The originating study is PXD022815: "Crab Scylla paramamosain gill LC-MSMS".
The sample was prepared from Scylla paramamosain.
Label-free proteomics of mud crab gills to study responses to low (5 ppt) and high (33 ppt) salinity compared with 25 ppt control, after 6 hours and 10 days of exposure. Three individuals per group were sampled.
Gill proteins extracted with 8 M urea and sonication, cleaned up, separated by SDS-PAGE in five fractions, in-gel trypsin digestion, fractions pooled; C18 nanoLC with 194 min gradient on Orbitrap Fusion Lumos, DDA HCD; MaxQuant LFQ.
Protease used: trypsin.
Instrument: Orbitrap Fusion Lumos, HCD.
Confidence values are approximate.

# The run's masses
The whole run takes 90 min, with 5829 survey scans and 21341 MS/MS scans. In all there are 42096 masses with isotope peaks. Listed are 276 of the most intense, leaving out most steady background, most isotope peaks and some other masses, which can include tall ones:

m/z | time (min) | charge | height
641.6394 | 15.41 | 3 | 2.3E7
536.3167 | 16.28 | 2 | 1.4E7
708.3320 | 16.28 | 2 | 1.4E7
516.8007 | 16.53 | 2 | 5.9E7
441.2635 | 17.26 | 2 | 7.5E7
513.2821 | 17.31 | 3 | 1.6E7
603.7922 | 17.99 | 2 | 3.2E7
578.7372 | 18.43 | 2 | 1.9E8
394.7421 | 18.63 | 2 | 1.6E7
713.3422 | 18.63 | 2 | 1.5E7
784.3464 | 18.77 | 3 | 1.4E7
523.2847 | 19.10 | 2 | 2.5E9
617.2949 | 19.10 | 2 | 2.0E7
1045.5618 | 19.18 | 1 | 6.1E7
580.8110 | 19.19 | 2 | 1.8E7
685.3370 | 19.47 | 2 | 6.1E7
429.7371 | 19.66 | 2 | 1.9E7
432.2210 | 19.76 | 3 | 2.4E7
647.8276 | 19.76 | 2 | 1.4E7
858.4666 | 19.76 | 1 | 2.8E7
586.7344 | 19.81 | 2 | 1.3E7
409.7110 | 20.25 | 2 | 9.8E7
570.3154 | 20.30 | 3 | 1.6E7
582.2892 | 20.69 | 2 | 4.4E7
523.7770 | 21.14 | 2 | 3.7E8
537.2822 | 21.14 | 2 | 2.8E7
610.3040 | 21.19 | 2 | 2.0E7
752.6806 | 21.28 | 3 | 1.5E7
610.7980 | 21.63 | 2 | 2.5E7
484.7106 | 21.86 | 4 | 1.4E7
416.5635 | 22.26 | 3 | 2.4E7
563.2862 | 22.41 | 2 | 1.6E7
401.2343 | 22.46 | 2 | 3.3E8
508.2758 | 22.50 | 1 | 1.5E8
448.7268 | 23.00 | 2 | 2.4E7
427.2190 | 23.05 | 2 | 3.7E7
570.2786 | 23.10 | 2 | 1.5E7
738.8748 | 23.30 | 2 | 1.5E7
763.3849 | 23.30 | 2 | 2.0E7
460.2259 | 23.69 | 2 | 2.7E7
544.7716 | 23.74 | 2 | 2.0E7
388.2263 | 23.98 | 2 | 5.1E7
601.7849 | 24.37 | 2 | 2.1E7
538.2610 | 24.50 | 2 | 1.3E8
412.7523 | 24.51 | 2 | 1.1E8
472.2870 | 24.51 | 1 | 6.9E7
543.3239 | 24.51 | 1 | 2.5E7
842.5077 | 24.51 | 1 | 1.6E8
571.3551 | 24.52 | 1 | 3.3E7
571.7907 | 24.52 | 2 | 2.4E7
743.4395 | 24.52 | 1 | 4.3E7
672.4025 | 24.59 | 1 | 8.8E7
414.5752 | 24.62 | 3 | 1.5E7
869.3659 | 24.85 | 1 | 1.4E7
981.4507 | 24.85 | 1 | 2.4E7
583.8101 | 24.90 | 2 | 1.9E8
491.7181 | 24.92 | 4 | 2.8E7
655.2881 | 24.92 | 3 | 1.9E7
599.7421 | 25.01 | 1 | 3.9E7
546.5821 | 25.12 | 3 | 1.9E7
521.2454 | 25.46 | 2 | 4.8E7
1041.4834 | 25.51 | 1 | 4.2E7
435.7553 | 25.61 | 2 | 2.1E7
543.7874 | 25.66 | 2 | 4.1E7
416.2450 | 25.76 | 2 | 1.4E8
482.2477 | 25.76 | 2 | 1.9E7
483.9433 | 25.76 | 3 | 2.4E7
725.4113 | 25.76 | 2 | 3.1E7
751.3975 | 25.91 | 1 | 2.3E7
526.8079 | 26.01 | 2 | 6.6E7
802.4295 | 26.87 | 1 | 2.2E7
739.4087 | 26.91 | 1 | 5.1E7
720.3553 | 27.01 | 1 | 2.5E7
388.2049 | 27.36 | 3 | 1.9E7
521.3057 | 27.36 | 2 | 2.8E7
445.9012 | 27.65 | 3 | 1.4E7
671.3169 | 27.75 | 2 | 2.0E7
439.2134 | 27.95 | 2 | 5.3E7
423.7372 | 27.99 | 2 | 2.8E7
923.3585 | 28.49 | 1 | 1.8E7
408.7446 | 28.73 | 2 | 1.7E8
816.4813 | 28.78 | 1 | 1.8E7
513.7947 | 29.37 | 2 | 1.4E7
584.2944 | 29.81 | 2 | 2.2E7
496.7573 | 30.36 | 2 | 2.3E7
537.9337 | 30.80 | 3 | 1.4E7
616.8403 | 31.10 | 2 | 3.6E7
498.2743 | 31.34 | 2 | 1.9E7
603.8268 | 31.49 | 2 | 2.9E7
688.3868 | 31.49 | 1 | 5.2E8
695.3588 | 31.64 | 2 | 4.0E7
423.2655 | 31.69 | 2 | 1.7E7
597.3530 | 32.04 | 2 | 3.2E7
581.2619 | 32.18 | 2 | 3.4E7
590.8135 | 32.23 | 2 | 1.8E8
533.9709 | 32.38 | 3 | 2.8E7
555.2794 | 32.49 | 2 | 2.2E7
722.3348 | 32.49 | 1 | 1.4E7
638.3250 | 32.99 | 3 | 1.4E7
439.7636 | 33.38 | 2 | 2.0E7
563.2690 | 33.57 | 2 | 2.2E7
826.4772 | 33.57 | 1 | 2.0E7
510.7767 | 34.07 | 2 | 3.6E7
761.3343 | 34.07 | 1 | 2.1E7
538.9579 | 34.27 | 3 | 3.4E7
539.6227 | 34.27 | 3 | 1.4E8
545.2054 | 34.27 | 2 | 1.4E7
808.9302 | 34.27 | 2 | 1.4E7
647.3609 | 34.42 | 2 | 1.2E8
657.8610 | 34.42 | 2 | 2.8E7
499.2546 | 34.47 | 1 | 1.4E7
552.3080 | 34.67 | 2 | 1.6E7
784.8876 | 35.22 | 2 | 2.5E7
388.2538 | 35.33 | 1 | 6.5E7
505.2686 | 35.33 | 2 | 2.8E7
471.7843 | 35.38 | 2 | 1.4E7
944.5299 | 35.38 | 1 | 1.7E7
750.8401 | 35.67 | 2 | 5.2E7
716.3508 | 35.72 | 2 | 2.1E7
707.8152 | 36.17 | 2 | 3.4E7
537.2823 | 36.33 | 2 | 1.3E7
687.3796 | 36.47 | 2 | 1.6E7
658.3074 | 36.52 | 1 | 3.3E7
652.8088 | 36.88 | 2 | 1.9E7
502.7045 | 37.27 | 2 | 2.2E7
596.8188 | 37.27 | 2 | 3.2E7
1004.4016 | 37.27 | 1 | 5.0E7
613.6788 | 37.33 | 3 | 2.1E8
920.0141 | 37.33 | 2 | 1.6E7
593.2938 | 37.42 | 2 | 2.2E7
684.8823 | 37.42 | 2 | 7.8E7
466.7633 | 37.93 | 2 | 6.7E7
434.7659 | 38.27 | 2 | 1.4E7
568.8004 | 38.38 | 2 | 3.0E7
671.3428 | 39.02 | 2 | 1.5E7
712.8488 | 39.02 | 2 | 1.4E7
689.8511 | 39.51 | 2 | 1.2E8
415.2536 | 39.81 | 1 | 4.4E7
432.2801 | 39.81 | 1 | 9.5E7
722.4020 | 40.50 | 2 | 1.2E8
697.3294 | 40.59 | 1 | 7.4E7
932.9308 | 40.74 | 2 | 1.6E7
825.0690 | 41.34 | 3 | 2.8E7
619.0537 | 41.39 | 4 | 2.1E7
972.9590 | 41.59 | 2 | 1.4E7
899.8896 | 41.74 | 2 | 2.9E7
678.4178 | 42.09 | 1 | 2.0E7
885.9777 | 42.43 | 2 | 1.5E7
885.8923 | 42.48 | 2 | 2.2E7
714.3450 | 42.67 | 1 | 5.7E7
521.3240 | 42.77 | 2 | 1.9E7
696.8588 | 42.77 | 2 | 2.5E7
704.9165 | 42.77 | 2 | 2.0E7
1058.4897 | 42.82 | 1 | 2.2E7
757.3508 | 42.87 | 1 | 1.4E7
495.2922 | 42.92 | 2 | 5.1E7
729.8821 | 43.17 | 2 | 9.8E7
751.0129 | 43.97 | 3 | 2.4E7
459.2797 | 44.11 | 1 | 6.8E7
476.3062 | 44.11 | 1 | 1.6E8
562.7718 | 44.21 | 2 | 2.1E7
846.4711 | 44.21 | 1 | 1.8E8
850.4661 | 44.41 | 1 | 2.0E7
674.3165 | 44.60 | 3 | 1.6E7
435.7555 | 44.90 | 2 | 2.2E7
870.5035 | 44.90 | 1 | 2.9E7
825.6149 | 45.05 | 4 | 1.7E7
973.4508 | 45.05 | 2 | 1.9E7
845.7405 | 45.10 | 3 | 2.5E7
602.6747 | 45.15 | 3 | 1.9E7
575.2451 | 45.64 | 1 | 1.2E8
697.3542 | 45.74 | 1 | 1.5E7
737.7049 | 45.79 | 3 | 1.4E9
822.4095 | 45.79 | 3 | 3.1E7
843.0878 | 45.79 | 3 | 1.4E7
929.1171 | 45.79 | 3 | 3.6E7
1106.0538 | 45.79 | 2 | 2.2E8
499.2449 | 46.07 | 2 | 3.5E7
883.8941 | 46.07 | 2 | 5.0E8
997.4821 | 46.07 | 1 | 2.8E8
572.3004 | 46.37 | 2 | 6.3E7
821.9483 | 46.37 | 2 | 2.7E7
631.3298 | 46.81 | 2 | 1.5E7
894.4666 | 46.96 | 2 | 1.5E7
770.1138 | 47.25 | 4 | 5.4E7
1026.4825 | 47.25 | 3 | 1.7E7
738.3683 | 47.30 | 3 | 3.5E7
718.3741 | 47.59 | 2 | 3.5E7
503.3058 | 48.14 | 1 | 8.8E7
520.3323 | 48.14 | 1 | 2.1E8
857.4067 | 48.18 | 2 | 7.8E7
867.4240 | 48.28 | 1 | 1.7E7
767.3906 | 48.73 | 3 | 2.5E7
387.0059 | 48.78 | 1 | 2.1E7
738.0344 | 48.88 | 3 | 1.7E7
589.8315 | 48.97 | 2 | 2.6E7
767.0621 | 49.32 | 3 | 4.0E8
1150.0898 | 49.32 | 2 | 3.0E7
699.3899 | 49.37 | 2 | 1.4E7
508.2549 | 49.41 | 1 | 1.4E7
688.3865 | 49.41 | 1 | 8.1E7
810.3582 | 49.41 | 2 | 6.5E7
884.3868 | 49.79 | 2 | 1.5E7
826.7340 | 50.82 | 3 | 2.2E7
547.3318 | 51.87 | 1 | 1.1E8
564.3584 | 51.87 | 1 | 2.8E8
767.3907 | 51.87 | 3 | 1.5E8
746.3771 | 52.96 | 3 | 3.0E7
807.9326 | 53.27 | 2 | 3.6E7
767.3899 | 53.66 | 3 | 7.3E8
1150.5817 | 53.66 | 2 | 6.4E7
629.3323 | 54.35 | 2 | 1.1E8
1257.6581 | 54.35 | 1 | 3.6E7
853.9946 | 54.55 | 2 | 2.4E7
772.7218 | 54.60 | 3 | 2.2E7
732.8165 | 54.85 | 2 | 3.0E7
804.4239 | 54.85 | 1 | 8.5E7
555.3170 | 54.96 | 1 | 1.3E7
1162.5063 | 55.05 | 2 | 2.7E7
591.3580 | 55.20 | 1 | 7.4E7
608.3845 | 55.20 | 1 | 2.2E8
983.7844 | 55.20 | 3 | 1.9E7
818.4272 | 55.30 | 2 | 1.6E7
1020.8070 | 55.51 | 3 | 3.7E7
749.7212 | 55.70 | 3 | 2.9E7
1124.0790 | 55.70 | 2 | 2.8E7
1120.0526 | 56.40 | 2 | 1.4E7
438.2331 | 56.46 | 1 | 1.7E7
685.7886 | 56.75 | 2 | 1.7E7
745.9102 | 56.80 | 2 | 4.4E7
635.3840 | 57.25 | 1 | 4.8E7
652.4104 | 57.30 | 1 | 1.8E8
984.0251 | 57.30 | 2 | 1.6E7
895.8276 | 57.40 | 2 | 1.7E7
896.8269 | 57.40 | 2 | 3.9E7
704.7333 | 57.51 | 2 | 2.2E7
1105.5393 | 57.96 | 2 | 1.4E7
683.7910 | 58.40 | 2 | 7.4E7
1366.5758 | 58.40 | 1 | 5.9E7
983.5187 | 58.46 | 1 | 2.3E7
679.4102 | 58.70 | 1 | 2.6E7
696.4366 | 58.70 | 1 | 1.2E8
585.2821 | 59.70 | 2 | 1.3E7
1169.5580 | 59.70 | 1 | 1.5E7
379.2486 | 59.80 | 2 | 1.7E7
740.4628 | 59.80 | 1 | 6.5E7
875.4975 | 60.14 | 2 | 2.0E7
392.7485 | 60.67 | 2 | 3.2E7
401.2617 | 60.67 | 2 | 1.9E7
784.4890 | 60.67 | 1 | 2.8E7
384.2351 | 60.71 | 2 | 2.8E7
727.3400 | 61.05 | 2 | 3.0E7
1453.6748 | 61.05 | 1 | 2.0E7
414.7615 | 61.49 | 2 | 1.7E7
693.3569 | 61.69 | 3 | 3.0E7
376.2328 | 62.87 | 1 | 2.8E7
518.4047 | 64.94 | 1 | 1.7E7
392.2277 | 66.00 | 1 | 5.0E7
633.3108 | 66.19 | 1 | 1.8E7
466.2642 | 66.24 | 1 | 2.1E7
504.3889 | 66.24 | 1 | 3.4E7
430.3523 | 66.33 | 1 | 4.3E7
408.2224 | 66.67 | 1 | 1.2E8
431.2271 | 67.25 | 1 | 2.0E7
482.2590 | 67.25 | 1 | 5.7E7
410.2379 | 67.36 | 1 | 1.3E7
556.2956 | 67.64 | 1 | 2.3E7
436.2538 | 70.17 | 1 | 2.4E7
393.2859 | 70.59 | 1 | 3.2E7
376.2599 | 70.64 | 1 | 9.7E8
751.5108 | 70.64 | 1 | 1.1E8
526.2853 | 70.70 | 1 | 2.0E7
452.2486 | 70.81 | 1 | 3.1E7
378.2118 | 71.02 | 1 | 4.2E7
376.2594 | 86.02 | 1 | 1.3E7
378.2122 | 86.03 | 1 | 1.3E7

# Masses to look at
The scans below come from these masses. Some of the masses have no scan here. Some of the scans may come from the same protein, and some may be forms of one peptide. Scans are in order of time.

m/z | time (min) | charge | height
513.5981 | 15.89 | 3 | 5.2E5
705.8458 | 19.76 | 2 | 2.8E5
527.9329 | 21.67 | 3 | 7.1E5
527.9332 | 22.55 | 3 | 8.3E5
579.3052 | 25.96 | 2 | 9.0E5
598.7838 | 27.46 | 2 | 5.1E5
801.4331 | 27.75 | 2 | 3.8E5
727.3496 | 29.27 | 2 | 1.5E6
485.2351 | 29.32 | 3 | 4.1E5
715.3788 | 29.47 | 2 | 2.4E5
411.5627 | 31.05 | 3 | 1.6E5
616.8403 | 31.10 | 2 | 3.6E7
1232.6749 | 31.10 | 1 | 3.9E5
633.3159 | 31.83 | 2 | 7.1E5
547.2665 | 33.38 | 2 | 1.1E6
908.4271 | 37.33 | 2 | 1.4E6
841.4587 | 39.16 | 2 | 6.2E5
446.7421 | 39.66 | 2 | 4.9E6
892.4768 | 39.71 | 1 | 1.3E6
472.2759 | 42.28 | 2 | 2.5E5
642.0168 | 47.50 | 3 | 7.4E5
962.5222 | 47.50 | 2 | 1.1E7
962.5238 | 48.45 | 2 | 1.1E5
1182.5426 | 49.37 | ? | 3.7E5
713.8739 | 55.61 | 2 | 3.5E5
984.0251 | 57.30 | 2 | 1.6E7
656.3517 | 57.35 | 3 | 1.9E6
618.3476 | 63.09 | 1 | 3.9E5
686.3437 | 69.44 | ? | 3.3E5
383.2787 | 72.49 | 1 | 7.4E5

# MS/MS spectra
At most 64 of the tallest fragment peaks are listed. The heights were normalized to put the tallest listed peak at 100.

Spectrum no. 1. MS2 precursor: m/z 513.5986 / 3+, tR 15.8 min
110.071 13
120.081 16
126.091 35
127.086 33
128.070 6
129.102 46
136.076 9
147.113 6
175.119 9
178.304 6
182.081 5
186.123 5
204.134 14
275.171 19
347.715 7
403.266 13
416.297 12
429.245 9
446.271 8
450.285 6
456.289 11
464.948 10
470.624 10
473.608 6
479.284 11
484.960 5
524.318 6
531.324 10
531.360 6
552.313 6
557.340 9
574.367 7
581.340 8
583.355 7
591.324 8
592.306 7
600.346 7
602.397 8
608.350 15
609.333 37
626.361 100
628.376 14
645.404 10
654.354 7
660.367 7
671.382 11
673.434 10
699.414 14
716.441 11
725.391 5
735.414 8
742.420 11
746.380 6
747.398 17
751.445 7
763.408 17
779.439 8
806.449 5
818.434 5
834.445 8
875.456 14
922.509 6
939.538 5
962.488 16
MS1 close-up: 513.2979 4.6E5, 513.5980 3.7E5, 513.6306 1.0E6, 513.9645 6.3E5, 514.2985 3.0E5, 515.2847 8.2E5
Fragment matches: 175.119 [y1], 416.297 [y3], 531.324 [y4], 660.367 [y5], 747.398 [y6], 818.434 [y7], 875.456 [y8], 962.488 [y9], 120.081 [imm(F)]
Potential peptides:
- KVDSFSGASEDKLR, fairly high
Protein: Thioredoxin (O3P69_016429, L7XAL0)

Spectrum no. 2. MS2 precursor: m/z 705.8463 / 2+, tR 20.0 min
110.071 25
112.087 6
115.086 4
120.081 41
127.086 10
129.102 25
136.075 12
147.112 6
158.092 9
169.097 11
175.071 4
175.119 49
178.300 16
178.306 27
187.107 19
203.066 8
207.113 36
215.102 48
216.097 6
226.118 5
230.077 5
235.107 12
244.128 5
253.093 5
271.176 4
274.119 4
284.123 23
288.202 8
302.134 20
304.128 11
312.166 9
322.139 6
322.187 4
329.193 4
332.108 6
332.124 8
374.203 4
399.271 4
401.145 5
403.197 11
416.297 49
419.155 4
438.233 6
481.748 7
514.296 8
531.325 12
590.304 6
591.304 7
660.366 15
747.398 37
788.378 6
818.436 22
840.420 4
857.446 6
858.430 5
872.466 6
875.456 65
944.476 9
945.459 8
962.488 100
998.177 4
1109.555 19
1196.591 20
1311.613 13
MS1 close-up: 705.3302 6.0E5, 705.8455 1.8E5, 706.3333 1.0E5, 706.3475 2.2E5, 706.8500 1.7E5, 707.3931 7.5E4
Compared with scan 1, the neutral mass is about 128.10 Da lighter. Shared peaks include scan 1's y1, y3, y4, y5, y6, y7, y8 and y9.
Fragment matches: 175.119 [y1], 288.202 [y2], 416.297 [y3], 531.325 [y4], 660.366 [y5], 747.398 [y6], 374.203 [y6²⁺], 818.436 [y7], 875.456 [y8], 438.233 [y8²⁺], 962.488 [y9], 481.748 [y9²⁺], 1109.555 [y10], 1196.591 [y11], 1311.613 [y12], 215.102 [b2], 302.134 [b3], 158.092 [y1-NH3], 271.176 [y2-NH3], 399.271 [y3-NH3], 514.296 [y4-NH3], 857.446 [y8-H2O], 858.430 [y8-NH3], 944.476 [y9-H2O], 945.459 [y9-NH3], 284.123 [b3-H2O], 187.107 [a2], 175.071 [internal DS-CO], 203.066 [internal DS], 207.113 [internal SF-CO], 216.097 [internal SGA], 235.107 [internal SF], 244.128 [internal DK], 304.128 [internal SFS-H2O], 322.139 [internal SFS], 332.108 [internal SED], 112.087 [imm(R-NH3)], 120.081 [imm(F)]
Potential peptides:
- VDSFSGASEDKLR, high
Protein: Thioredoxin (O3P69_016429, L7XAL0)

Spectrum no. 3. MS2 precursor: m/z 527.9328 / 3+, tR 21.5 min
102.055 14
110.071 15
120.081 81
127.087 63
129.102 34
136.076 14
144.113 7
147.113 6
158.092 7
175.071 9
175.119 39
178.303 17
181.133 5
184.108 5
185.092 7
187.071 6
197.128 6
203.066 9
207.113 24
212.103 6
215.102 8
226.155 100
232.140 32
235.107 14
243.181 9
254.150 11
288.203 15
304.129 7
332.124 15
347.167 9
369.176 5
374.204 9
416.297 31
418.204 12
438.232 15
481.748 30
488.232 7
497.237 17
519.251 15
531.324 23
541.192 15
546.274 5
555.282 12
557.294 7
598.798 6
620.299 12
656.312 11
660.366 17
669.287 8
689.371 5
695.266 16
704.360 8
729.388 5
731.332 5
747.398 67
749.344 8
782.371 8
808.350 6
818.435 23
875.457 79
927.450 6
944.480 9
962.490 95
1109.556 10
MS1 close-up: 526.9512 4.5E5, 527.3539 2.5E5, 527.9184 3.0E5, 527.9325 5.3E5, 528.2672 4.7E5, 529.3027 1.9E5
Relative to scan 1, the neutral mass is about 43.00 Da heavier. Shared peaks include scan 1's y1, y3, y4, y5, y6, y7, y8 and y9.
Fragment matches: 175.119 [y1], 288.203 [y2], 416.297 [y3], 531.324 [y4], 660.366 [y5], 747.398 [y6], 374.204 [y6²⁺], 818.435 [y7], 875.457 [y8], 438.232 [y8²⁺], 962.490 [y9], 481.748 [y9²⁺], 1109.556 [y10], 555.282 [y10²⁺], 598.798 [y11²⁺], 656.312 [y12²⁺], 620.299 [b5], 418.204 [b8²⁺], 158.092 [y1-NH3], 729.388 [y6-H2O], 944.480 [y9-H2O], 546.274 [y10-H2O²⁺], 254.150 [b2-NH3], 127.087 [b2-H2O²⁺], 369.176 [b3-NH3], 185.092 [b3-NH3²⁺], 144.113 [a1], 243.181 [a2], 175.071 [internal DS-CO], 203.066 [internal DS], 207.113 [internal SF-CO], 215.102 [internal VD], 235.107 [internal SF], 102.055 [imm(E)], 120.081 [imm(F)]
Potential peptides:
- [Carbamyl]-KVDSFSGASEDKLR, low
- K[Carbamyl]VDSFSGASEDKLR, very low
The fragments leave the site open.
Protein: Thioredoxin (O3P69_016429, L7XAL0)

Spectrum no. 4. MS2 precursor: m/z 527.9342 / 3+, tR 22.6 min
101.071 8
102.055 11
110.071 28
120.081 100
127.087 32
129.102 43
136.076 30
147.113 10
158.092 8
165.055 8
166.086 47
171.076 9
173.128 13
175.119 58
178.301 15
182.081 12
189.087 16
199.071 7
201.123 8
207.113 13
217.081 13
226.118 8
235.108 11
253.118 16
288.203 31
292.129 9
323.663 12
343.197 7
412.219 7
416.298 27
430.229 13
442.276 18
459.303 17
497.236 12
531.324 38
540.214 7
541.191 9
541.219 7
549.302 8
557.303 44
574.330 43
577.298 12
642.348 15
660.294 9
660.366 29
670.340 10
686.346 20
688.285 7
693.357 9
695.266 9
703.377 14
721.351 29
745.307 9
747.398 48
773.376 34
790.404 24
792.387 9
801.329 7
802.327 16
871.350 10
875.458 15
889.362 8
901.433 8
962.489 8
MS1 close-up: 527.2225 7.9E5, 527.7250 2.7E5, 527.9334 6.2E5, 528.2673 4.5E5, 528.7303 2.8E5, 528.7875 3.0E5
Against scan 1, the neutral mass is about 43.01 Da heavier. Shared peaks include that scan's y1. Moved by the same mass: scan 1's y3 to 459.303, y4 to 574.330, y5 to 703.377, y6 to 790.404.
Fragment matches: 175.119 [y1], 288.203 [y2], 459.303 [y3], 574.330 [y4], 703.377 [y5], 790.404 [y6], 343.197 [b3], 430.229 [b4], 577.298 [b5], 721.351 [b7], 792.387 [b8], 158.092 [y1-NH3], 442.276 [y3-NH3], 557.303 [y4-NH3], 686.346 [y5-NH3], 773.376 [y6-NH3], 901.433 [y8-NH3], 412.219 [b4-H2O], 323.663 [b6-H2O²⁺], 549.302 [a5], 693.357 [a7], 189.087 [internal SE-CO], 199.071 [internal SE-H2O], 207.113 [internal SF-CO], 217.081 [internal SE], 235.108 [internal SF], 292.129 [internal FSG], 102.055 [imm(E)], 120.081 [imm(F)]
Potential peptides:
- KVDSFSGASEDK[Carbamyl]LR, fairly high
Protein: Thioredoxin (O3P69_016429, L7XAL0)

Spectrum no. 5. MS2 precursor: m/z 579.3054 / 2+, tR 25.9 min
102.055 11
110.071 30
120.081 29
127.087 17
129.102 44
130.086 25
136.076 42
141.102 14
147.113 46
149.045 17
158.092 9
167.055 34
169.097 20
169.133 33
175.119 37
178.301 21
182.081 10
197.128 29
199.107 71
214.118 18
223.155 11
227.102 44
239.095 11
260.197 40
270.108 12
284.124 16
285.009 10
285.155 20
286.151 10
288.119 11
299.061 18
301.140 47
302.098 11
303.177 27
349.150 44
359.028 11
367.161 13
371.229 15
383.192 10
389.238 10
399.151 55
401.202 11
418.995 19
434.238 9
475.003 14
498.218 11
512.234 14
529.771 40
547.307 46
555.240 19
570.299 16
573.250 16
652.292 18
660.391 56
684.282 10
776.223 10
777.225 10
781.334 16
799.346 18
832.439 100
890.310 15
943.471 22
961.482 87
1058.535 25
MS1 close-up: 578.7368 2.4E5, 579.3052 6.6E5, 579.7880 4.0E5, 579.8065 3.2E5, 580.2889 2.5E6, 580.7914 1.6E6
Fragment matches: 147.113 [y1], 260.197 [y2], 389.238 [y3], 547.307 [y5], 660.391 [y6], 832.439 [y8], 961.482 [y9], 1058.535 [y10], 529.771 [y10²⁺], 197.128 [b2], 383.192 [b4], 498.218 [b5], 129.102 [y1-H2O], 130.086 [y1-NH3], 371.229 [y3-H2O], 943.471 [y9-H2O], 169.133 [a2], 570.299 [precursor-H2O²⁺], 270.108 [internal GTE-H2O], 284.124 [internal PEG], 288.119 [internal GTE], 302.098 [internal EGD], 399.151 [internal PEGD], 401.202 [internal IGTE], 512.234 [internal PEGDI], 102.055 [imm(E)]
Potential peptides:
- VPEGDIGTEIK, high
Protein: Eukaryotic translation initiation factor 5A (O3P69_007045, K9J9V0)

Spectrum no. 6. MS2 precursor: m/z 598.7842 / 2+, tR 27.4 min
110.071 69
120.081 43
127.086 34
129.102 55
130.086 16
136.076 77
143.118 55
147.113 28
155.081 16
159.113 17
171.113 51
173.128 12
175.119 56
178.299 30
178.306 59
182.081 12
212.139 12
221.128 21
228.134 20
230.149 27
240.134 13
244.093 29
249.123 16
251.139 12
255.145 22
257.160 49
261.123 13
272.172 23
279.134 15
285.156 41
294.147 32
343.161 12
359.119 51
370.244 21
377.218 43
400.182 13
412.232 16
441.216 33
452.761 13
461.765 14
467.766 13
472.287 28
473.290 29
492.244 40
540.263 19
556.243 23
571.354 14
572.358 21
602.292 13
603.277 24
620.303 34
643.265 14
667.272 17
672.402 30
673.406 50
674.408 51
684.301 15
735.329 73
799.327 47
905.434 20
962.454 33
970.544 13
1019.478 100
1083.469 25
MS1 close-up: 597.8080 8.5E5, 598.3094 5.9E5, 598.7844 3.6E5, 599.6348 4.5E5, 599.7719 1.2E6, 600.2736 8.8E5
Fragment matches: 147.113 [y1], 294.147 [y2], 441.216 [y3], 556.243 [y4], 684.301 [y5], 799.327 [y6], 1083.469 [y10], 171.113 [b2], 228.134 [b3], 285.156 [b4], 129.102 [y1-H2O], 130.086 [y1-NH3], 230.149 [y2-CH4SO], 377.218 [y3-CH4SO], 492.244 [y4-CH4SO], 620.303 [y5-CH4SO], 667.272 [y5-NH3], 735.329 [y6-CH4SO], 905.434 [y8-CH4SO], 962.454 [y9-CH4SO], 1019.478 [y10-CH4SO], 143.118 [a2], 257.160 [a4], 343.161 [internal GGID], 359.119 [internal DQD], 120.081 [imm(F)]
Potential peptides:
- IGGGIDQDFM[Oxidation]K, high
Protein: PDZ domain-containing protein (O3P69_013523, A0AAW0SA15)

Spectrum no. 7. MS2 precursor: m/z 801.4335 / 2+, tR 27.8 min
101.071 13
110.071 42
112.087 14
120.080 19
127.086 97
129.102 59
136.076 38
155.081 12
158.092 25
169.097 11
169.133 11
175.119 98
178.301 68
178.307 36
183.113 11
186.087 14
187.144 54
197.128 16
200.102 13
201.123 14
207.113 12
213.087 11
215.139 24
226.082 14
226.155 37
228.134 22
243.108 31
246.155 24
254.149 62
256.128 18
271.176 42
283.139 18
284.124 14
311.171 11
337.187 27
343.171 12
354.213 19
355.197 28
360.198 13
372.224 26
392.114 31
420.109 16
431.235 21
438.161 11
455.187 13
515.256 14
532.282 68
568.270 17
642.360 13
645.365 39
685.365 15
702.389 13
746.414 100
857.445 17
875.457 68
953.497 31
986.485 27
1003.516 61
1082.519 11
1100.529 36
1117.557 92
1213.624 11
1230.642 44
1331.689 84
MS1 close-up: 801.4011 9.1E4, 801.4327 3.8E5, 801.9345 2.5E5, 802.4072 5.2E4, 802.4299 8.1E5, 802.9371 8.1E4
Fragment matches: 175.119 [y1], 246.155 [y2], 360.198 [y3], 431.235 [y4], 532.282 [y5], 645.365 [y6], 746.414 [y7], 875.457 [y8], 1003.516 [y9], 1117.557 [y10], 1230.642 [y11], 1331.689 [y12], 271.176 [b2], 372.224 [b3], 158.092 [y1-NH3], 343.171 [y3-NH3], 515.256 [y5-NH3], 857.445 [y8-H2O], 986.485 [y9-NH3], 1100.529 [y10-NH3], 1213.624 [y11-NH3], 254.149 [b2-NH3], 354.213 [b3-H2O], 355.197 [b3-NH3], 186.087 [internal AN], 187.144 [internal TL-CO], 197.128 [internal TL-H2O], 215.139 [internal TL], 228.134 [internal LN], 243.108 [internal NQ], 101.071 [imm(Q)], 112.087 [imm(R-NH3)]
Potential peptides:
- VK[Carbamyl]TLNQETITANAR, medium
- [Carbamyl]-VKTLNQETITANAR, very low
The fragments leave the site open.
Protein: Glucosamine-6-phosphate isomerase (O3P69_013389, A0AAW0TZY7)

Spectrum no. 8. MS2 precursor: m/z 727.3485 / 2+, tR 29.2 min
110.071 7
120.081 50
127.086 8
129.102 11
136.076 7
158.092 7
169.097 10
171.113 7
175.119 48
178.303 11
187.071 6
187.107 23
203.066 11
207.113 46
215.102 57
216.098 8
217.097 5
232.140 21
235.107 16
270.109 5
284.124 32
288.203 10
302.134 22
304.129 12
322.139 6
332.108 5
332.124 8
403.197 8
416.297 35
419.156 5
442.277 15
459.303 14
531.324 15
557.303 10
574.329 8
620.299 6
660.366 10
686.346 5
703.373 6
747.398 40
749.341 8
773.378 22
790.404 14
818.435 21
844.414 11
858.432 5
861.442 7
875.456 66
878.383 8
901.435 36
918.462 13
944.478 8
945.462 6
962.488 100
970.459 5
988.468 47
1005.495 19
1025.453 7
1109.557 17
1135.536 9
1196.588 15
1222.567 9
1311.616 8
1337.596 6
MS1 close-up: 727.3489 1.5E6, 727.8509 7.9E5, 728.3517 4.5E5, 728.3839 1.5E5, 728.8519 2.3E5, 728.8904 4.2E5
Fragment matches: 175.119 [y1], 288.203 [y2], 459.303 [y3], 574.329 [y4], 703.373 [y5], 790.404 [y6], 861.442 [y7], 918.462 [y8], 1005.495 [y9], 620.299 [y11²⁺], 215.102 [b2], 302.134 [b3], 158.092 [y1-NH3], 442.277 [y3-NH3], 557.303 [y4-NH3], 686.346 [y5-NH3], 773.378 [y6-NH3], 844.414 [y7-NH3], 901.435 [y8-NH3], 988.468 [y9-NH3], 1135.536 [y10-NH3], 1222.567 [y11-NH3], 1337.596 [y12-NH3], 284.124 [b3-H2O], 187.107 [a2], 203.066 [internal DS], 207.113 [internal SF-CO], 216.098 [internal SGA], 217.097 [internal SF-H2O], 235.107 [internal SF], 304.129 [internal SFS-H2O], 322.139 [internal SFS], 332.108 [internal SED], 120.081 [imm(F)]
Potential peptides:
- VDSFSGASEDK[Carbamyl]LR, very low
Protein: Thioredoxin (O3P69_016429, L7XAL0), if the peptide is right

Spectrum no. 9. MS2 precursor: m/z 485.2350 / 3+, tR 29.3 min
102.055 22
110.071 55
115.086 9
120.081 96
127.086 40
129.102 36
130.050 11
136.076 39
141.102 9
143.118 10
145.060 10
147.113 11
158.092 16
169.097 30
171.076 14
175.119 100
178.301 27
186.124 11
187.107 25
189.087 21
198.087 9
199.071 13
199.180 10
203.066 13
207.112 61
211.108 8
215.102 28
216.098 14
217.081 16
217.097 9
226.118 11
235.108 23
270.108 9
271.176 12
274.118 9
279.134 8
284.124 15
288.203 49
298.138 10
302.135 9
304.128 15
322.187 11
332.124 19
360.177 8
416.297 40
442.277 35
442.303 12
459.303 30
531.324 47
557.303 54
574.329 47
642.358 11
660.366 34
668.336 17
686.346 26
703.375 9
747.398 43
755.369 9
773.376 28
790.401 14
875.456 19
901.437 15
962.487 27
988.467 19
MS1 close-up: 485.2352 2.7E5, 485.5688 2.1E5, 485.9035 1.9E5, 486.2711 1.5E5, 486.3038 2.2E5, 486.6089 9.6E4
Fragment matches: no assignments
Potential peptides: none found

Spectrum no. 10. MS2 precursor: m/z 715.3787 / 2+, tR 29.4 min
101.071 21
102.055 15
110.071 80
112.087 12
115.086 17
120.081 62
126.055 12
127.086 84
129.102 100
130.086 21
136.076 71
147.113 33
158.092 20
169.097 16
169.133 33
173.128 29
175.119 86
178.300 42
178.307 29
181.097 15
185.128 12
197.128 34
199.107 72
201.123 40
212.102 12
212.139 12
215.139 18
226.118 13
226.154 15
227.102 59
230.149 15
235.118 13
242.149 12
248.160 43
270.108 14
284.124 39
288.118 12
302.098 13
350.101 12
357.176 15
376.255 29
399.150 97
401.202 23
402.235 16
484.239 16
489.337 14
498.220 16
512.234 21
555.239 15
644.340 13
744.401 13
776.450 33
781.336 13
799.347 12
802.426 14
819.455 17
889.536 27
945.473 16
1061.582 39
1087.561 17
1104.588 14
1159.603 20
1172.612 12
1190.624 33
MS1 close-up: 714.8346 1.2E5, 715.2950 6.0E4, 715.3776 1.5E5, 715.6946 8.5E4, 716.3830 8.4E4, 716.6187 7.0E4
Fragment matches: no assignments
Potential peptides: unassigned

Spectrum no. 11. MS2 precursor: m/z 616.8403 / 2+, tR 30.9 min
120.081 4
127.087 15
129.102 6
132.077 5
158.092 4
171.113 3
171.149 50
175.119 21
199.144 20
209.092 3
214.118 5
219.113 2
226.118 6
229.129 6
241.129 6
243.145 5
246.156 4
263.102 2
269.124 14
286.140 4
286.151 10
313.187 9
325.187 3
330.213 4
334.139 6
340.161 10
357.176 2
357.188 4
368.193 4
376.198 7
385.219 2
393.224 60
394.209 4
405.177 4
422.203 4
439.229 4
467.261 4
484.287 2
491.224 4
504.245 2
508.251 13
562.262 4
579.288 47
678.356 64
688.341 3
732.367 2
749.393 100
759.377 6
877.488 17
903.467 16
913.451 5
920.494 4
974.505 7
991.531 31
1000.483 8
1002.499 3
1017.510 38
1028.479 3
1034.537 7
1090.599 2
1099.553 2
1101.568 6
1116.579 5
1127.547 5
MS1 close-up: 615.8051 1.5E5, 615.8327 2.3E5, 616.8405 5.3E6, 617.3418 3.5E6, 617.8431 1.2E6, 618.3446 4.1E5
Fragment matches: 175.119 [y1], 246.156 [y2], 393.224 [y3], 508.251 [y4], 579.288 [y5], 678.356 [y6], 749.393 [y7], 920.494 [y8], 1034.537 [y9], 199.144 [b2], 313.187 [b3], 484.287 [b4], 158.092 [y1-NH3], 229.129 [y2-NH3], 376.198 [y3-NH3], 491.224 [y4-NH3], 562.262 [y5-NH3], 732.367 [y7-NH3], 903.467 [y8-NH3], 1017.510 [y9-NH3], 1116.579 [y10-NH3], 467.261 [b4-NH3], 171.149 [a2], 171.113 [internal AV], 214.118 [internal VN], 219.113 [internal FA], 243.145 [internal K[Carbamyl]A], 263.102 [internal DF], 286.140 [internal VAD], 286.151 [internal NK[Carbamyl]], 334.139 [internal ADF], 357.176 [internal AVAD], 357.188 [internal NK[Carbamyl]A], 385.219 [internal VNK[Carbamyl]], 405.177 [internal ADFA], 120.081 [imm(F)]
Potential peptides:
- VVNK[Carbamyl]AVADFAR, fairly high
Protein: Antilipopolysaccharide factor 2 (O3P69_002060, E7CN59)

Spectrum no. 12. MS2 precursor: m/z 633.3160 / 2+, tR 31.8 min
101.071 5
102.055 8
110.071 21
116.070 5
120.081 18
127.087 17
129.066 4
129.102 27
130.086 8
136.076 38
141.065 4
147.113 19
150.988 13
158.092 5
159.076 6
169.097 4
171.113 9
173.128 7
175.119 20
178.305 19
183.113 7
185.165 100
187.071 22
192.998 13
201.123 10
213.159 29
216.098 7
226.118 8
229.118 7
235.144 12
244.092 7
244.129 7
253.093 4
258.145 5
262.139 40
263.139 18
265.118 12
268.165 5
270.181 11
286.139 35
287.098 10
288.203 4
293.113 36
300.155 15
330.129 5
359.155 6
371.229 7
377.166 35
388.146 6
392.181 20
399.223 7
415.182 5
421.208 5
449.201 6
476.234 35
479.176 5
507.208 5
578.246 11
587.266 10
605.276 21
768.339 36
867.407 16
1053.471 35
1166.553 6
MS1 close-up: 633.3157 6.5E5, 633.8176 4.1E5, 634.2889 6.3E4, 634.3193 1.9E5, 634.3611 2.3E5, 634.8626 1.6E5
Fragment matches: 147.113 [y1], 262.139 [y2], 377.166 [y3], 476.234 [y4], 605.276 [y5], 768.339 [y6], 867.407 [y7], 1053.471 [y9], 1166.553 [y10], 213.159 [b2], 270.181 [b3], 399.223 [b4], 129.102 [y1-H2O], 130.086 [y1-NH3], 244.129 [y2-H2O], 359.155 [y3-H2O], 587.266 [y5-H2O], 185.165 [a2], 371.229 [a4], 159.076 [internal GE-CO], 171.113 [internal LG], 187.071 [internal GE], 201.123 [internal EV-CO], 229.118 [internal EV], 235.144 [internal VY-CO], 263.139 [internal VY], 265.118 [internal YE-CO], 286.139 [internal GEV], 293.113 [internal YE], 300.155 [internal LGE], 330.129 [internal VDD], 392.181 [internal EVY], 449.201 [internal GEVY], 507.208 [internal YEVD], 102.055 [imm(E)], 136.076 [imm(Y)]
Potential peptides:
- VLGEVYEVDDK, high
Protein: Gamma-glutamylcyclotransferase family protein (O3P69_005339, A0AAW0U7Z5)

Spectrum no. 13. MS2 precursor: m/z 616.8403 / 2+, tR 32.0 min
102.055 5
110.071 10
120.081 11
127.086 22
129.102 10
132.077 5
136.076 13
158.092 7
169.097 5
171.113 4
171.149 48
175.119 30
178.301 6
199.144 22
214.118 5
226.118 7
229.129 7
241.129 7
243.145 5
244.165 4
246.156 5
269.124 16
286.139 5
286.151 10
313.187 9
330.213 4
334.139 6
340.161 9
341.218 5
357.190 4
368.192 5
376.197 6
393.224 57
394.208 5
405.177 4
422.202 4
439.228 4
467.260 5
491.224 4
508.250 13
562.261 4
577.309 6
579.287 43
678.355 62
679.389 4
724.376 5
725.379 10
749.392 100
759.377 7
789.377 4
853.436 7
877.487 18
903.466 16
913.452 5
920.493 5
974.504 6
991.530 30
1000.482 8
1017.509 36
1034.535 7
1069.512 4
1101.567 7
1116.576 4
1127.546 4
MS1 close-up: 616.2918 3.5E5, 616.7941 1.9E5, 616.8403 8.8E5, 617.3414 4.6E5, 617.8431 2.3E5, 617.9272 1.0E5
Same precursor as scan 11. Recurring here: that scan's y2, y3, y4, y5, y6, y7, y8 and y9.
Fragment matches: 175.119 [y1], 246.156 [y2], 393.224 [y3], 508.250 [y4], 579.287 [y5], 678.355 [y6], 749.392 [y7], 920.493 [y8], 1034.535 [y9], 199.144 [b2], 313.187 [b3], 158.092 [y1-NH3], 229.129 [y2-NH3], 376.197 [y3-NH3], 491.224 [y4-NH3], 562.261 [y5-NH3], 903.466 [y8-NH3], 1017.509 [y9-NH3], 1116.576 [y10-NH3], 467.260 [b4-NH3], 171.149 [a2], 171.113 [internal AV], 214.118 [internal VN], 243.145 [internal K[Carbamyl]A], 286.139 [internal VAD], 286.151 [internal NK[Carbamyl]], 334.139 [internal ADF], 357.190 [internal NK[Carbamyl]A], 405.177 [internal ADFA], 120.081 [imm(F)]
Potential peptides:
- VVNK[Carbamyl]AVADFAR, fairly high
Protein: Antilipopolysaccharide factor 2 (O3P69_002060, E7CN59)

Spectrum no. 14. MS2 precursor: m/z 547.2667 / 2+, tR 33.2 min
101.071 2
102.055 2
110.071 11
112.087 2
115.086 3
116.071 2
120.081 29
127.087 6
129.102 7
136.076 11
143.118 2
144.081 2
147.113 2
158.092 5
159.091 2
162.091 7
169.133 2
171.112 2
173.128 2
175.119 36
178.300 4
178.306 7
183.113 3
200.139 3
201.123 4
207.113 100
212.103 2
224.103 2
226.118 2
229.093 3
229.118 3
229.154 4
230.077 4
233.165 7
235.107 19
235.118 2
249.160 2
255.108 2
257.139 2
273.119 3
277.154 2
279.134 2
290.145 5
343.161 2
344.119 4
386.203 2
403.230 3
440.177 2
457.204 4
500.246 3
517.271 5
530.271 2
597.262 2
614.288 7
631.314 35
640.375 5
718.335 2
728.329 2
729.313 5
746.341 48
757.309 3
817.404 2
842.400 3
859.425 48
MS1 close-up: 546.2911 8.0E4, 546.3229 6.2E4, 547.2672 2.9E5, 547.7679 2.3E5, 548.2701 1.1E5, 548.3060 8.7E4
Fragment matches: 175.119 [y1], 290.145 [y2], 403.230 [y3], 517.271 [y4], 631.314 [y5], 746.341 [y6], 859.425 [y7], 235.107 [b2], 158.092 [y1-NH3], 273.119 [y2-NH3], 386.203 [y3-NH3], 500.246 [y4-NH3], 614.288 [y5-NH3], 728.329 [y6-H2O], 729.313 [y6-NH3], 842.400 [y7-NH3], 207.113 [a2], 201.123 [internal LD-CO], 229.093 [internal NN], 229.118 [internal LD], 230.077 [internal DN], 343.161 [internal LDN], 344.119 [internal DNN], 457.204 [internal LDNN], 112.087 [imm(R-NH3)], 120.081 [imm(F)]
Potential peptides:
- SFLDNNLDR, high
Protein: Chitin-binding type-2 domain-containing protein (O3P69_007382, A0AAW0V3K8)

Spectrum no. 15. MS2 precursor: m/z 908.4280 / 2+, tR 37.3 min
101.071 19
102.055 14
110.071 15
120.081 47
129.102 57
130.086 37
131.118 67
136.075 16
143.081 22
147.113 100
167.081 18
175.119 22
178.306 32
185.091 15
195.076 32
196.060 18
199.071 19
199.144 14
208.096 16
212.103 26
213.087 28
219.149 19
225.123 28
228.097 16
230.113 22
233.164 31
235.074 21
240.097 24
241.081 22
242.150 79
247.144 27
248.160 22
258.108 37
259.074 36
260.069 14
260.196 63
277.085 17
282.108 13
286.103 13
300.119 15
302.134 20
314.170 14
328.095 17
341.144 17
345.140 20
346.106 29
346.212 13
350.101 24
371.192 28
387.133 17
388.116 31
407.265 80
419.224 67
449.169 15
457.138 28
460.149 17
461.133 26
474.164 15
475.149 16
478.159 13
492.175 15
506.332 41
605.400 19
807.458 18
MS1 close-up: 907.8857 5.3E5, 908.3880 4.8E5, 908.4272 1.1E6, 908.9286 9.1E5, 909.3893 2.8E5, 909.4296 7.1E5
Fragment matches: 147.113 [y1], 260.196 [y2], 407.265 [y3], 506.332 [y4], 605.400 [y5], 807.458 [y7], 242.150 [b2], 371.192 [b3], 129.102 [y1-H2O], 130.086 [y1-NH3], 225.123 [b2-NH3], 302.134 [internal SDV], 314.170 [internal DVV], 345.140 [internal SEQ], 346.212 [internal VVF], 350.101 [internal M[Oxidation]SD], 449.169 [internal M[Oxidation]SDV], 478.159 [internal QM[Oxidation]SD], 492.175 [internal QEM[Oxidation]S], 101.071 [imm(Q)], 102.055 [imm(E)], 120.081 [imm(F)]
Potential peptides:
- IQEM[Oxidation]SEQM[Oxidation]SDVVFLK, fairly high
Protein: Thioredoxin (O3P69_016429, L7XAL0)

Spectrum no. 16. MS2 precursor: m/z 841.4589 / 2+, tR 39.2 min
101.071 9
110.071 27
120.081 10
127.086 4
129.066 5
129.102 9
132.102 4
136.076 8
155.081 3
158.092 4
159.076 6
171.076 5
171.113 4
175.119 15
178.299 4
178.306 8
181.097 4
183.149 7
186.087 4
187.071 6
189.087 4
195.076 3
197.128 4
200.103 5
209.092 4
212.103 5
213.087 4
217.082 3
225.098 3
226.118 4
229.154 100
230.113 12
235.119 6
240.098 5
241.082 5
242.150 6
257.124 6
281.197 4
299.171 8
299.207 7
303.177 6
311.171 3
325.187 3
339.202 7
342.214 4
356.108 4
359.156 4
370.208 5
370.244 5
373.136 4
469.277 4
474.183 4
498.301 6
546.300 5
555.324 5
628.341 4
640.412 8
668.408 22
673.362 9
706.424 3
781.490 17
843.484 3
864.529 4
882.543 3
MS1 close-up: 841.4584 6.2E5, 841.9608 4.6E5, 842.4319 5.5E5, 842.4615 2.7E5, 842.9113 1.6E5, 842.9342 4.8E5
Fragment matches: 132.102 [y1], 229.154 [y2], 299.207 [b3], 370.244 [b4], 498.301 [b5], 555.324 [b6], 668.408 [b7], 781.490 [b8], 882.543 [b9], 339.202 [y3-H2O], 281.197 [b3-H2O], 864.529 [b9-H2O], 640.412 [a7], 242.150 [internal AVA], 257.124 [internal AQG], 299.171 [internal VAQ], 359.156 [internal TQE], 370.208 [internal AVAQ], 373.136 [internal QED], 474.183 [internal TQED], 101.071 [imm(Q)]
Potential peptides:
- KAVAQGLITQEDAQPL, high
Protein: Antilipopolysaccharide factor 2 (O3P69_002060, E7CN59)

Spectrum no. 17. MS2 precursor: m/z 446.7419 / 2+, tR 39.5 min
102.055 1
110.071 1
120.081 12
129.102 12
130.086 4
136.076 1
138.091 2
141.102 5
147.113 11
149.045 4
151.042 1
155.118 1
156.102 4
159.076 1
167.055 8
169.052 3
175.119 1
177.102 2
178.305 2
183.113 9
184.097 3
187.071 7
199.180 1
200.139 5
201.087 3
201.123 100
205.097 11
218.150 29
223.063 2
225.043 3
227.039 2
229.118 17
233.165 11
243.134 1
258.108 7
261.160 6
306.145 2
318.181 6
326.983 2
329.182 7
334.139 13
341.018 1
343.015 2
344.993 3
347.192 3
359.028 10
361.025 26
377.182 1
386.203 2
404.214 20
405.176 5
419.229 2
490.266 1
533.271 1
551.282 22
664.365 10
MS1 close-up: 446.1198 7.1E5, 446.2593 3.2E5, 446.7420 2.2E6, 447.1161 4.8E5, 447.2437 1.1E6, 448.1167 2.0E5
Fragment matches: 147.113 [y1], 218.150 [y2], 347.192 [y3], 404.214 [y4], 551.282 [y5], 664.365 [y6], 229.118 [b2], 129.102 [y1-H2O], 130.086 [y1-NH3], 200.139 [y2-H2O], 329.182 [y3-H2O], 386.203 [y4-H2O], 533.271 [y5-H2O], 201.123 [a2], 159.076 [internal GE-CO], 177.102 [internal FG-CO], 187.071 [internal GE], 201.087 [internal EA], 205.097 [internal FG], 233.165 [internal LF-CO], 258.108 [internal GEA], 261.160 [internal LF], 318.181 [internal LFG], 334.139 [internal FGE], 405.176 [internal FGEA], 102.055 [imm(E)], 120.081 [imm(F)]
Potential peptides:
- DLLFGEAK, high
Protein: Antilipopolysaccharide factor 2 (O3P69_002060, E7CN59)

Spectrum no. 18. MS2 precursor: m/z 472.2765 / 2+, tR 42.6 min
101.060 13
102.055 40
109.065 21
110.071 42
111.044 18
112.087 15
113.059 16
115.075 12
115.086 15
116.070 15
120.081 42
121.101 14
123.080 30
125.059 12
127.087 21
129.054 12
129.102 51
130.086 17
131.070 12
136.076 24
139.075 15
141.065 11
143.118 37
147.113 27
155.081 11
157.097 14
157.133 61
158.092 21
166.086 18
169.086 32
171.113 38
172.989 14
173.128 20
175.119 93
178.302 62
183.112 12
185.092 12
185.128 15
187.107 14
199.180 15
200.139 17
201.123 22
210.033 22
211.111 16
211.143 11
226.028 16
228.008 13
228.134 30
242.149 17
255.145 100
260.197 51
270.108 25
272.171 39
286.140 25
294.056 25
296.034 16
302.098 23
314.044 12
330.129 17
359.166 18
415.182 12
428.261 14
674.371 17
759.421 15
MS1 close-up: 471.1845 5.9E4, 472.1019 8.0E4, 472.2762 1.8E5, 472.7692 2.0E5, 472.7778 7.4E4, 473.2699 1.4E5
Fragment matches: 147.113 [y1], 260.197 [y2], 759.421 [y7], 185.128 [b2], 242.149 [b3], 129.102 [y1-H2O], 130.086 [y1-NH3], 157.133 [a2]
Potential peptides:
- ALGLDVDLK, low
Protein: Glutathione S-transferase (O3P69_014870, A0AAW0U1G1), if the peptide is right

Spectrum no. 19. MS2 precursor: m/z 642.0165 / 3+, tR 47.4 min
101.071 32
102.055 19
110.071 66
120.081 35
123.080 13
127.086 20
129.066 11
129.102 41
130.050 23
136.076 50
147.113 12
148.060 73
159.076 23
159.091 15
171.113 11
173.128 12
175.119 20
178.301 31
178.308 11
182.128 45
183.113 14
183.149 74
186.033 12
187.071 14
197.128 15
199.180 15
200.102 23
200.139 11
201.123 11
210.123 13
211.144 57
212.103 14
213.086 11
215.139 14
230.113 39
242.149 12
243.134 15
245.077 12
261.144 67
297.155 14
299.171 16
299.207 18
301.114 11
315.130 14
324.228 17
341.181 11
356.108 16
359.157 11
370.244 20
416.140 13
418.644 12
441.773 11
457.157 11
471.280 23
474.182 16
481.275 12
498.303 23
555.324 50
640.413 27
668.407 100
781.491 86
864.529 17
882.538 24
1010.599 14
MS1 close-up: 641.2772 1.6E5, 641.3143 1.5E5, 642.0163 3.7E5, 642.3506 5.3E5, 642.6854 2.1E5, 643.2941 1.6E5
Relative to scan 16, this peptide measures about 242.12 Da heavier. Recurring here: that scan's b3, b4, b5, b6, b7, b8 and b9. Shifted by that mass: that scan's y2 to 471.280 (y4 here).
Fragment matches: 148.060 [y1], 261.144 [y2], 471.280 [y4], 200.139 [b2], 299.207 [b3], 370.244 [b4], 498.303 [b5], 555.324 [b6], 668.407 [b7], 781.491 [b8], 882.538 [b9], 441.773 [b9²⁺], 1010.599 [b10], 130.050 [y1-H2O], 243.134 [y2-H2O], 182.128 [b2-H2O], 183.113 [b2-NH3], 481.275 [b5-NH3], 864.529 [b9-H2O], 640.413 [a7], 159.076 [internal DA-CO], 171.113 [internal AV], 183.149 [internal PL-CO], 187.071 [internal DA], 197.128 [internal IT-H2O], 200.102 [internal AQ], 211.144 [internal PL], 212.103 [internal TQ-H2O], 215.139 [internal IT], 230.113 [internal TQ], 242.149 [internal AVA], 245.077 [internal ED], 297.155 [internal AQP], 299.171 [internal VAQ], 315.130 [internal DAQ], 324.228 [internal PLL], 359.157 [internal TQE], 474.182 [internal TQED], 101.071 [imm(Q)], 102.055 [imm(E)]
Potential peptides:
- KAVAQGLITQEDAQPLLE, high
Protein: Antilipopolysaccharide factor 2 (O3P69_002060, E7CN59)

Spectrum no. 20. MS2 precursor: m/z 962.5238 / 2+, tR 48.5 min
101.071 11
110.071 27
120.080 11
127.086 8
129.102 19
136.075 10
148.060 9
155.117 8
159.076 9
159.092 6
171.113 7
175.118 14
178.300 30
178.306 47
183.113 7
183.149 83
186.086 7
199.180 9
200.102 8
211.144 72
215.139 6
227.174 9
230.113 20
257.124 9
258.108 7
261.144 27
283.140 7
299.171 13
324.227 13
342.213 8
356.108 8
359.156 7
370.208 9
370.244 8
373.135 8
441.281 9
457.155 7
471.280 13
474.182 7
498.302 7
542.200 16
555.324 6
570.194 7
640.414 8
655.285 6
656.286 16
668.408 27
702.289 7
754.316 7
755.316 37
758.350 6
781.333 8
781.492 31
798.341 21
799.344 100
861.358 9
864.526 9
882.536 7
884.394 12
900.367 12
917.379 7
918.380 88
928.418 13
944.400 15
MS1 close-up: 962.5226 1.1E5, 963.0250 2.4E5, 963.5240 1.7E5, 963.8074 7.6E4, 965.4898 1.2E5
The same neutral mass as scan 19, at another charge. Shared peaks include scan 19's b5, b6, b7, b8, b9, y1, y2 and y4.
Fragment matches: 148.060 [y1], 261.144 [y2], 471.280 [y4], 370.244 [b4], 498.302 [b5], 555.324 [b6], 668.408 [b7], 781.492 [b8], 882.536 [b9], 183.113 [b2-NH3], 864.526 [b9-H2O], 640.414 [a7], 101.071 [imm(Q)]
Potential peptides:
- KAVAQGLITQEDAQPLLE, fairly high
Protein: Antilipopolysaccharide factor 2 (O3P69_002060, E7CN59)

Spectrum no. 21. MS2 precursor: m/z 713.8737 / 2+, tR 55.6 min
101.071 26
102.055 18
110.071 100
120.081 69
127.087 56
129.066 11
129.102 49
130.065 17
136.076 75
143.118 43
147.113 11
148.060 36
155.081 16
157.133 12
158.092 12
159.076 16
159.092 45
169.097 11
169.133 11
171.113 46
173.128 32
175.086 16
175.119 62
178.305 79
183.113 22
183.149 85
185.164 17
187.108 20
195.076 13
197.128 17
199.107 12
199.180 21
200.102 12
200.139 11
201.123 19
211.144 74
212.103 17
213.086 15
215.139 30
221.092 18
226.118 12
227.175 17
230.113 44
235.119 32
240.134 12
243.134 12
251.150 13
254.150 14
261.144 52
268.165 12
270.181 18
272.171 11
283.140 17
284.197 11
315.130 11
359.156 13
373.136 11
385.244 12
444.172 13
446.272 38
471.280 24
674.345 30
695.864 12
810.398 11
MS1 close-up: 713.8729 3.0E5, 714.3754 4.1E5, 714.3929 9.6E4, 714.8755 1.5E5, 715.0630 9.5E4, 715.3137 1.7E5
Compared with scan 19, the neutral mass is about 497.29 Da lighter. Recurring here: that scan's y1, y2 and y4. Shifted by that mass: scan 19's b7 to 171.113 (b2 here), b8 to 284.197 (b3 here), b9 to 385.244 (b4 here).
Fragment matches: 148.060 [y1], 261.144 [y2], 471.280 [y4], 171.113 [b2], 284.197 [b3], 385.244 [b4], 243.134 [y2-H2O], 810.398 [b8-H2O], 143.118 [a2], 101.071 [imm(Q)], 102.055 [imm(E)]
Potential peptides:
- GLITQEDAQPLLE, fairly high
Protein: Antilipopolysaccharide factor 2 (O3P69_002060, E7CN59)

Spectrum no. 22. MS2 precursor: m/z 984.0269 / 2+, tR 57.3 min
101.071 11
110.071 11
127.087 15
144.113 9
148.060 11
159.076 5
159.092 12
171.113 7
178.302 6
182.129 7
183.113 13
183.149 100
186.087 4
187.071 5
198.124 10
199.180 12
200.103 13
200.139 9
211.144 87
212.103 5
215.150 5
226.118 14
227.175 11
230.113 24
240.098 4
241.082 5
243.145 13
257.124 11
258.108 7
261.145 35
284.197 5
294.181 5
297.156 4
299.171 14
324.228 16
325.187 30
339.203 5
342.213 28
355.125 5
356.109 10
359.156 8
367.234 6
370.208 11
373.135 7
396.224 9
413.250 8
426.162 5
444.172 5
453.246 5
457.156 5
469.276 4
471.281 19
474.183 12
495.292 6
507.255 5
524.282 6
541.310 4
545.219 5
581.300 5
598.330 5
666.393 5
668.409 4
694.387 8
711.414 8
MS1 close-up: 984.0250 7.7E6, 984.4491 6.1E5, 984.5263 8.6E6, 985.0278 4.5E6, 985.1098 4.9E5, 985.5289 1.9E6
Relative to scan 20, the neutral mass is about 43.01 Da heavier. Recurring here: scan 20's y1, y2 and y4. Moved by the same mass: that scan's b4 to 413.250, b5 to 541.310, b6 to 598.330, b7 to 711.414.
Fragment matches: 148.060 [y1], 261.145 [y2], 471.281 [y4], 243.145 [b2], 342.213 [b3], 413.250 [b4], 541.310 [b5], 598.330 [b6], 711.414 [b7], 226.118 [b2-NH3], 325.187 [b3-NH3], 396.224 [b4-NH3], 524.282 [b5-NH3], 581.300 [b6-NH3], 694.387 [b7-NH3], 144.113 [a1], 215.150 [a2], 257.124 [internal AQG], 284.197 [internal GLI], 297.156 [internal AQP], 299.171 [internal VAQ], 324.228 [internal PLL], 339.203 [internal QPL], 355.125 [internal QED-H2O], 359.156 [internal TQE], 370.208 [internal AVAQ], 373.135 [internal QED], 444.172 [internal QEDA], 474.183 [internal TQED], 101.071 [imm(Q)]
Potential peptides:
- K[Carbamyl]AVAQGLITQEDAQPLLE, fairly high
- [Carbamyl]-KAVAQGLITQEDAQPLLE, very low
The fragments leave the site open.
Protein: Antilipopolysaccharide factor 2 (O3P69_002060, E7CN59)

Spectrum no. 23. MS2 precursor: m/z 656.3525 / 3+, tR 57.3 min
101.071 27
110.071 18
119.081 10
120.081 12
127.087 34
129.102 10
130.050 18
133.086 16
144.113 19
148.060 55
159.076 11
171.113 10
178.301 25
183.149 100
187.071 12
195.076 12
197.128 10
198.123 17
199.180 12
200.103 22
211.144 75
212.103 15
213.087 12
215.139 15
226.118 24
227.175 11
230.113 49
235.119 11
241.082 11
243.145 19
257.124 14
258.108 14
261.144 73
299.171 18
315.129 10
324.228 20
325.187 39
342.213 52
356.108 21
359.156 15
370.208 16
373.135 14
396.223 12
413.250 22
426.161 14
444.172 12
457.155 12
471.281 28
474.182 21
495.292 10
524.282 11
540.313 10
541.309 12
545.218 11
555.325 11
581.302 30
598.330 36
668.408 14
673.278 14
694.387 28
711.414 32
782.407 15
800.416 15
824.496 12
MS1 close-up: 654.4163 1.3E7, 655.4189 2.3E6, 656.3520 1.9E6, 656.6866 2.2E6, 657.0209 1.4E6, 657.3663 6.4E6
Same neutral mass as scan 22, at another charge and at about the same time. Recurring here: scan 22's b3, b4, b5, b6, b7, y1, y2 and y4.
Fragment matches: 148.060 [y1], 261.144 [y2], 471.281 [y4], 243.145 [b2], 342.213 [b3], 413.250 [b4], 541.309 [b5], 598.330 [b6], 711.414 [b7], 824.496 [b8], 130.050 [y1-H2O], 226.118 [b2-NH3], 325.187 [b3-NH3], 396.223 [b4-NH3], 198.123 [b4-H2O²⁺], 524.282 [b5-NH3], 581.302 [b6-NH3], 694.387 [b7-NH3], 144.113 [a1], 257.124 [internal AQG], 299.171 [internal VAQ], 315.129 [internal DAQ], 324.228 [internal PLL], 359.156 [internal TQE], 370.208 [internal AVAQ], 373.135 [internal QED], 444.172 [internal QEDA], 474.182 [internal TQED], 101.071 [imm(Q)]
Potential peptides:
- K[Carbamyl]AVAQGLITQEDAQPLLE, fairly high
Protein: Antilipopolysaccharide factor 2 (O3P69_002060, E7CN59)

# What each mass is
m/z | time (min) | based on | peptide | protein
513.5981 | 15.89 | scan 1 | KVDSFSGASEDKLR | Thioredoxin (L7XAL0)
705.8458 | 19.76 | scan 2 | VDSFSGASEDKLR | Thioredoxin (L7XAL0)
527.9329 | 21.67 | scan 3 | [Carbamyl]-KVDSFSGASEDKLR (site uncertain) | Thioredoxin (L7XAL0)
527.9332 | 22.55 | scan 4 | KVDSFSGASEDK[Carbamyl]LR | Thioredoxin (L7XAL0)
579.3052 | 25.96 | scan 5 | VPEGDIGTEIK | Eukaryotic translation initiation factor 5A (K9J9V0)
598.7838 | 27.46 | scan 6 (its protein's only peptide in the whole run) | IGGGIDQDFM[Oxidation]K | PDZ domain-containing protein (A0AAW0SA15) (rests on one peptide)
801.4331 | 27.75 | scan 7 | VK[Carbamyl]TLNQETITANAR (site uncertain) | Glucosamine-6-phosphate isomerase (A0AAW0TZY7)
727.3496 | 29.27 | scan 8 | VDSFSGASEDK[Carbamyl]LR (only a guess) | Thioredoxin (L7XAL0), if the peptide is right
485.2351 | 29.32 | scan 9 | not assigned | -
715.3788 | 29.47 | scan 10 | not assigned | -
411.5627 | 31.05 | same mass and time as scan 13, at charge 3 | VVNK[Carbamyl]AVADFAR | Antilipopolysaccharide factor 2 (E7CN59)
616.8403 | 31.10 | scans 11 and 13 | VVNK[Carbamyl]AVADFAR | Antilipopolysaccharide factor 2 (E7CN59)
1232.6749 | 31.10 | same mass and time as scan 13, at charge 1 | VVNK[Carbamyl]AVADFAR | Antilipopolysaccharide factor 2 (E7CN59)
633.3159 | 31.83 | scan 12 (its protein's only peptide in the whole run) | VLGEVYEVDDK | Gamma-glutamylcyclotransferase family protein (A0AAW0U7Z5) (rests on one peptide)
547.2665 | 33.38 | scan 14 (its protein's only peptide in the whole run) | SFLDNNLDR | Chitin-binding type-2 domain-containing protein (A0AAW0V3K8) (rests on one peptide)
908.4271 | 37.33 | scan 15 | IQEM[Oxidation]SEQM[Oxidation]SDVVFLK | Thioredoxin (L7XAL0)
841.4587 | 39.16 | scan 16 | KAVAQGLITQEDAQPL | Antilipopolysaccharide factor 2 (E7CN59)
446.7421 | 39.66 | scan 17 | DLLFGEAK | Antilipopolysaccharide factor 2 (E7CN59)
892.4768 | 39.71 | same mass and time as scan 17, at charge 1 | DLLFGEAK | Antilipopolysaccharide factor 2 (E7CN59)
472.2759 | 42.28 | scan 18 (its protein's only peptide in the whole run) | ALGLDVDLK (uncertain) | Glutathione S-transferase (A0AAW0U1G1), if the peptide is right (rests on one peptide)
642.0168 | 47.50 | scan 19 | KAVAQGLITQEDAQPLLE | Antilipopolysaccharide factor 2 (E7CN59)
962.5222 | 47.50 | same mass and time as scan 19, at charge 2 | KAVAQGLITQEDAQPLLE | Antilipopolysaccharide factor 2 (E7CN59)
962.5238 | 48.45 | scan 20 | KAVAQGLITQEDAQPLLE | Antilipopolysaccharide factor 2 (E7CN59)
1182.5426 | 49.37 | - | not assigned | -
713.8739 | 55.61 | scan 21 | GLITQEDAQPLLE | Antilipopolysaccharide factor 2 (E7CN59)
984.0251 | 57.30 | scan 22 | K[Carbamyl]AVAQGLITQEDAQPLLE (site uncertain) | Antilipopolysaccharide factor 2 (E7CN59)
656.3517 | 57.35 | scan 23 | K[Carbamyl]AVAQGLITQEDAQPLLE | Antilipopolysaccharide factor 2 (E7CN59)
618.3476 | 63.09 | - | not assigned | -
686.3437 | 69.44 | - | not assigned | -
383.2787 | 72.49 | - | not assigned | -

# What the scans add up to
- Scans 1, 2, 3, 4 and 15: 3 peptides of Thioredoxin (O3P69_016429, L7XAL0). These scans cover residues 42-56 and 85-98 of its 105 residues. Scan 8 may belong here too.
- Scans 11, 13, 16, 17, 19, 20, 21, 22 and 23: 5 peptides of Antilipopolysaccharide factor 2 (O3P69_002060, E7CN59). These scans cover residues 25-32 and 87-115 of its 115 residues.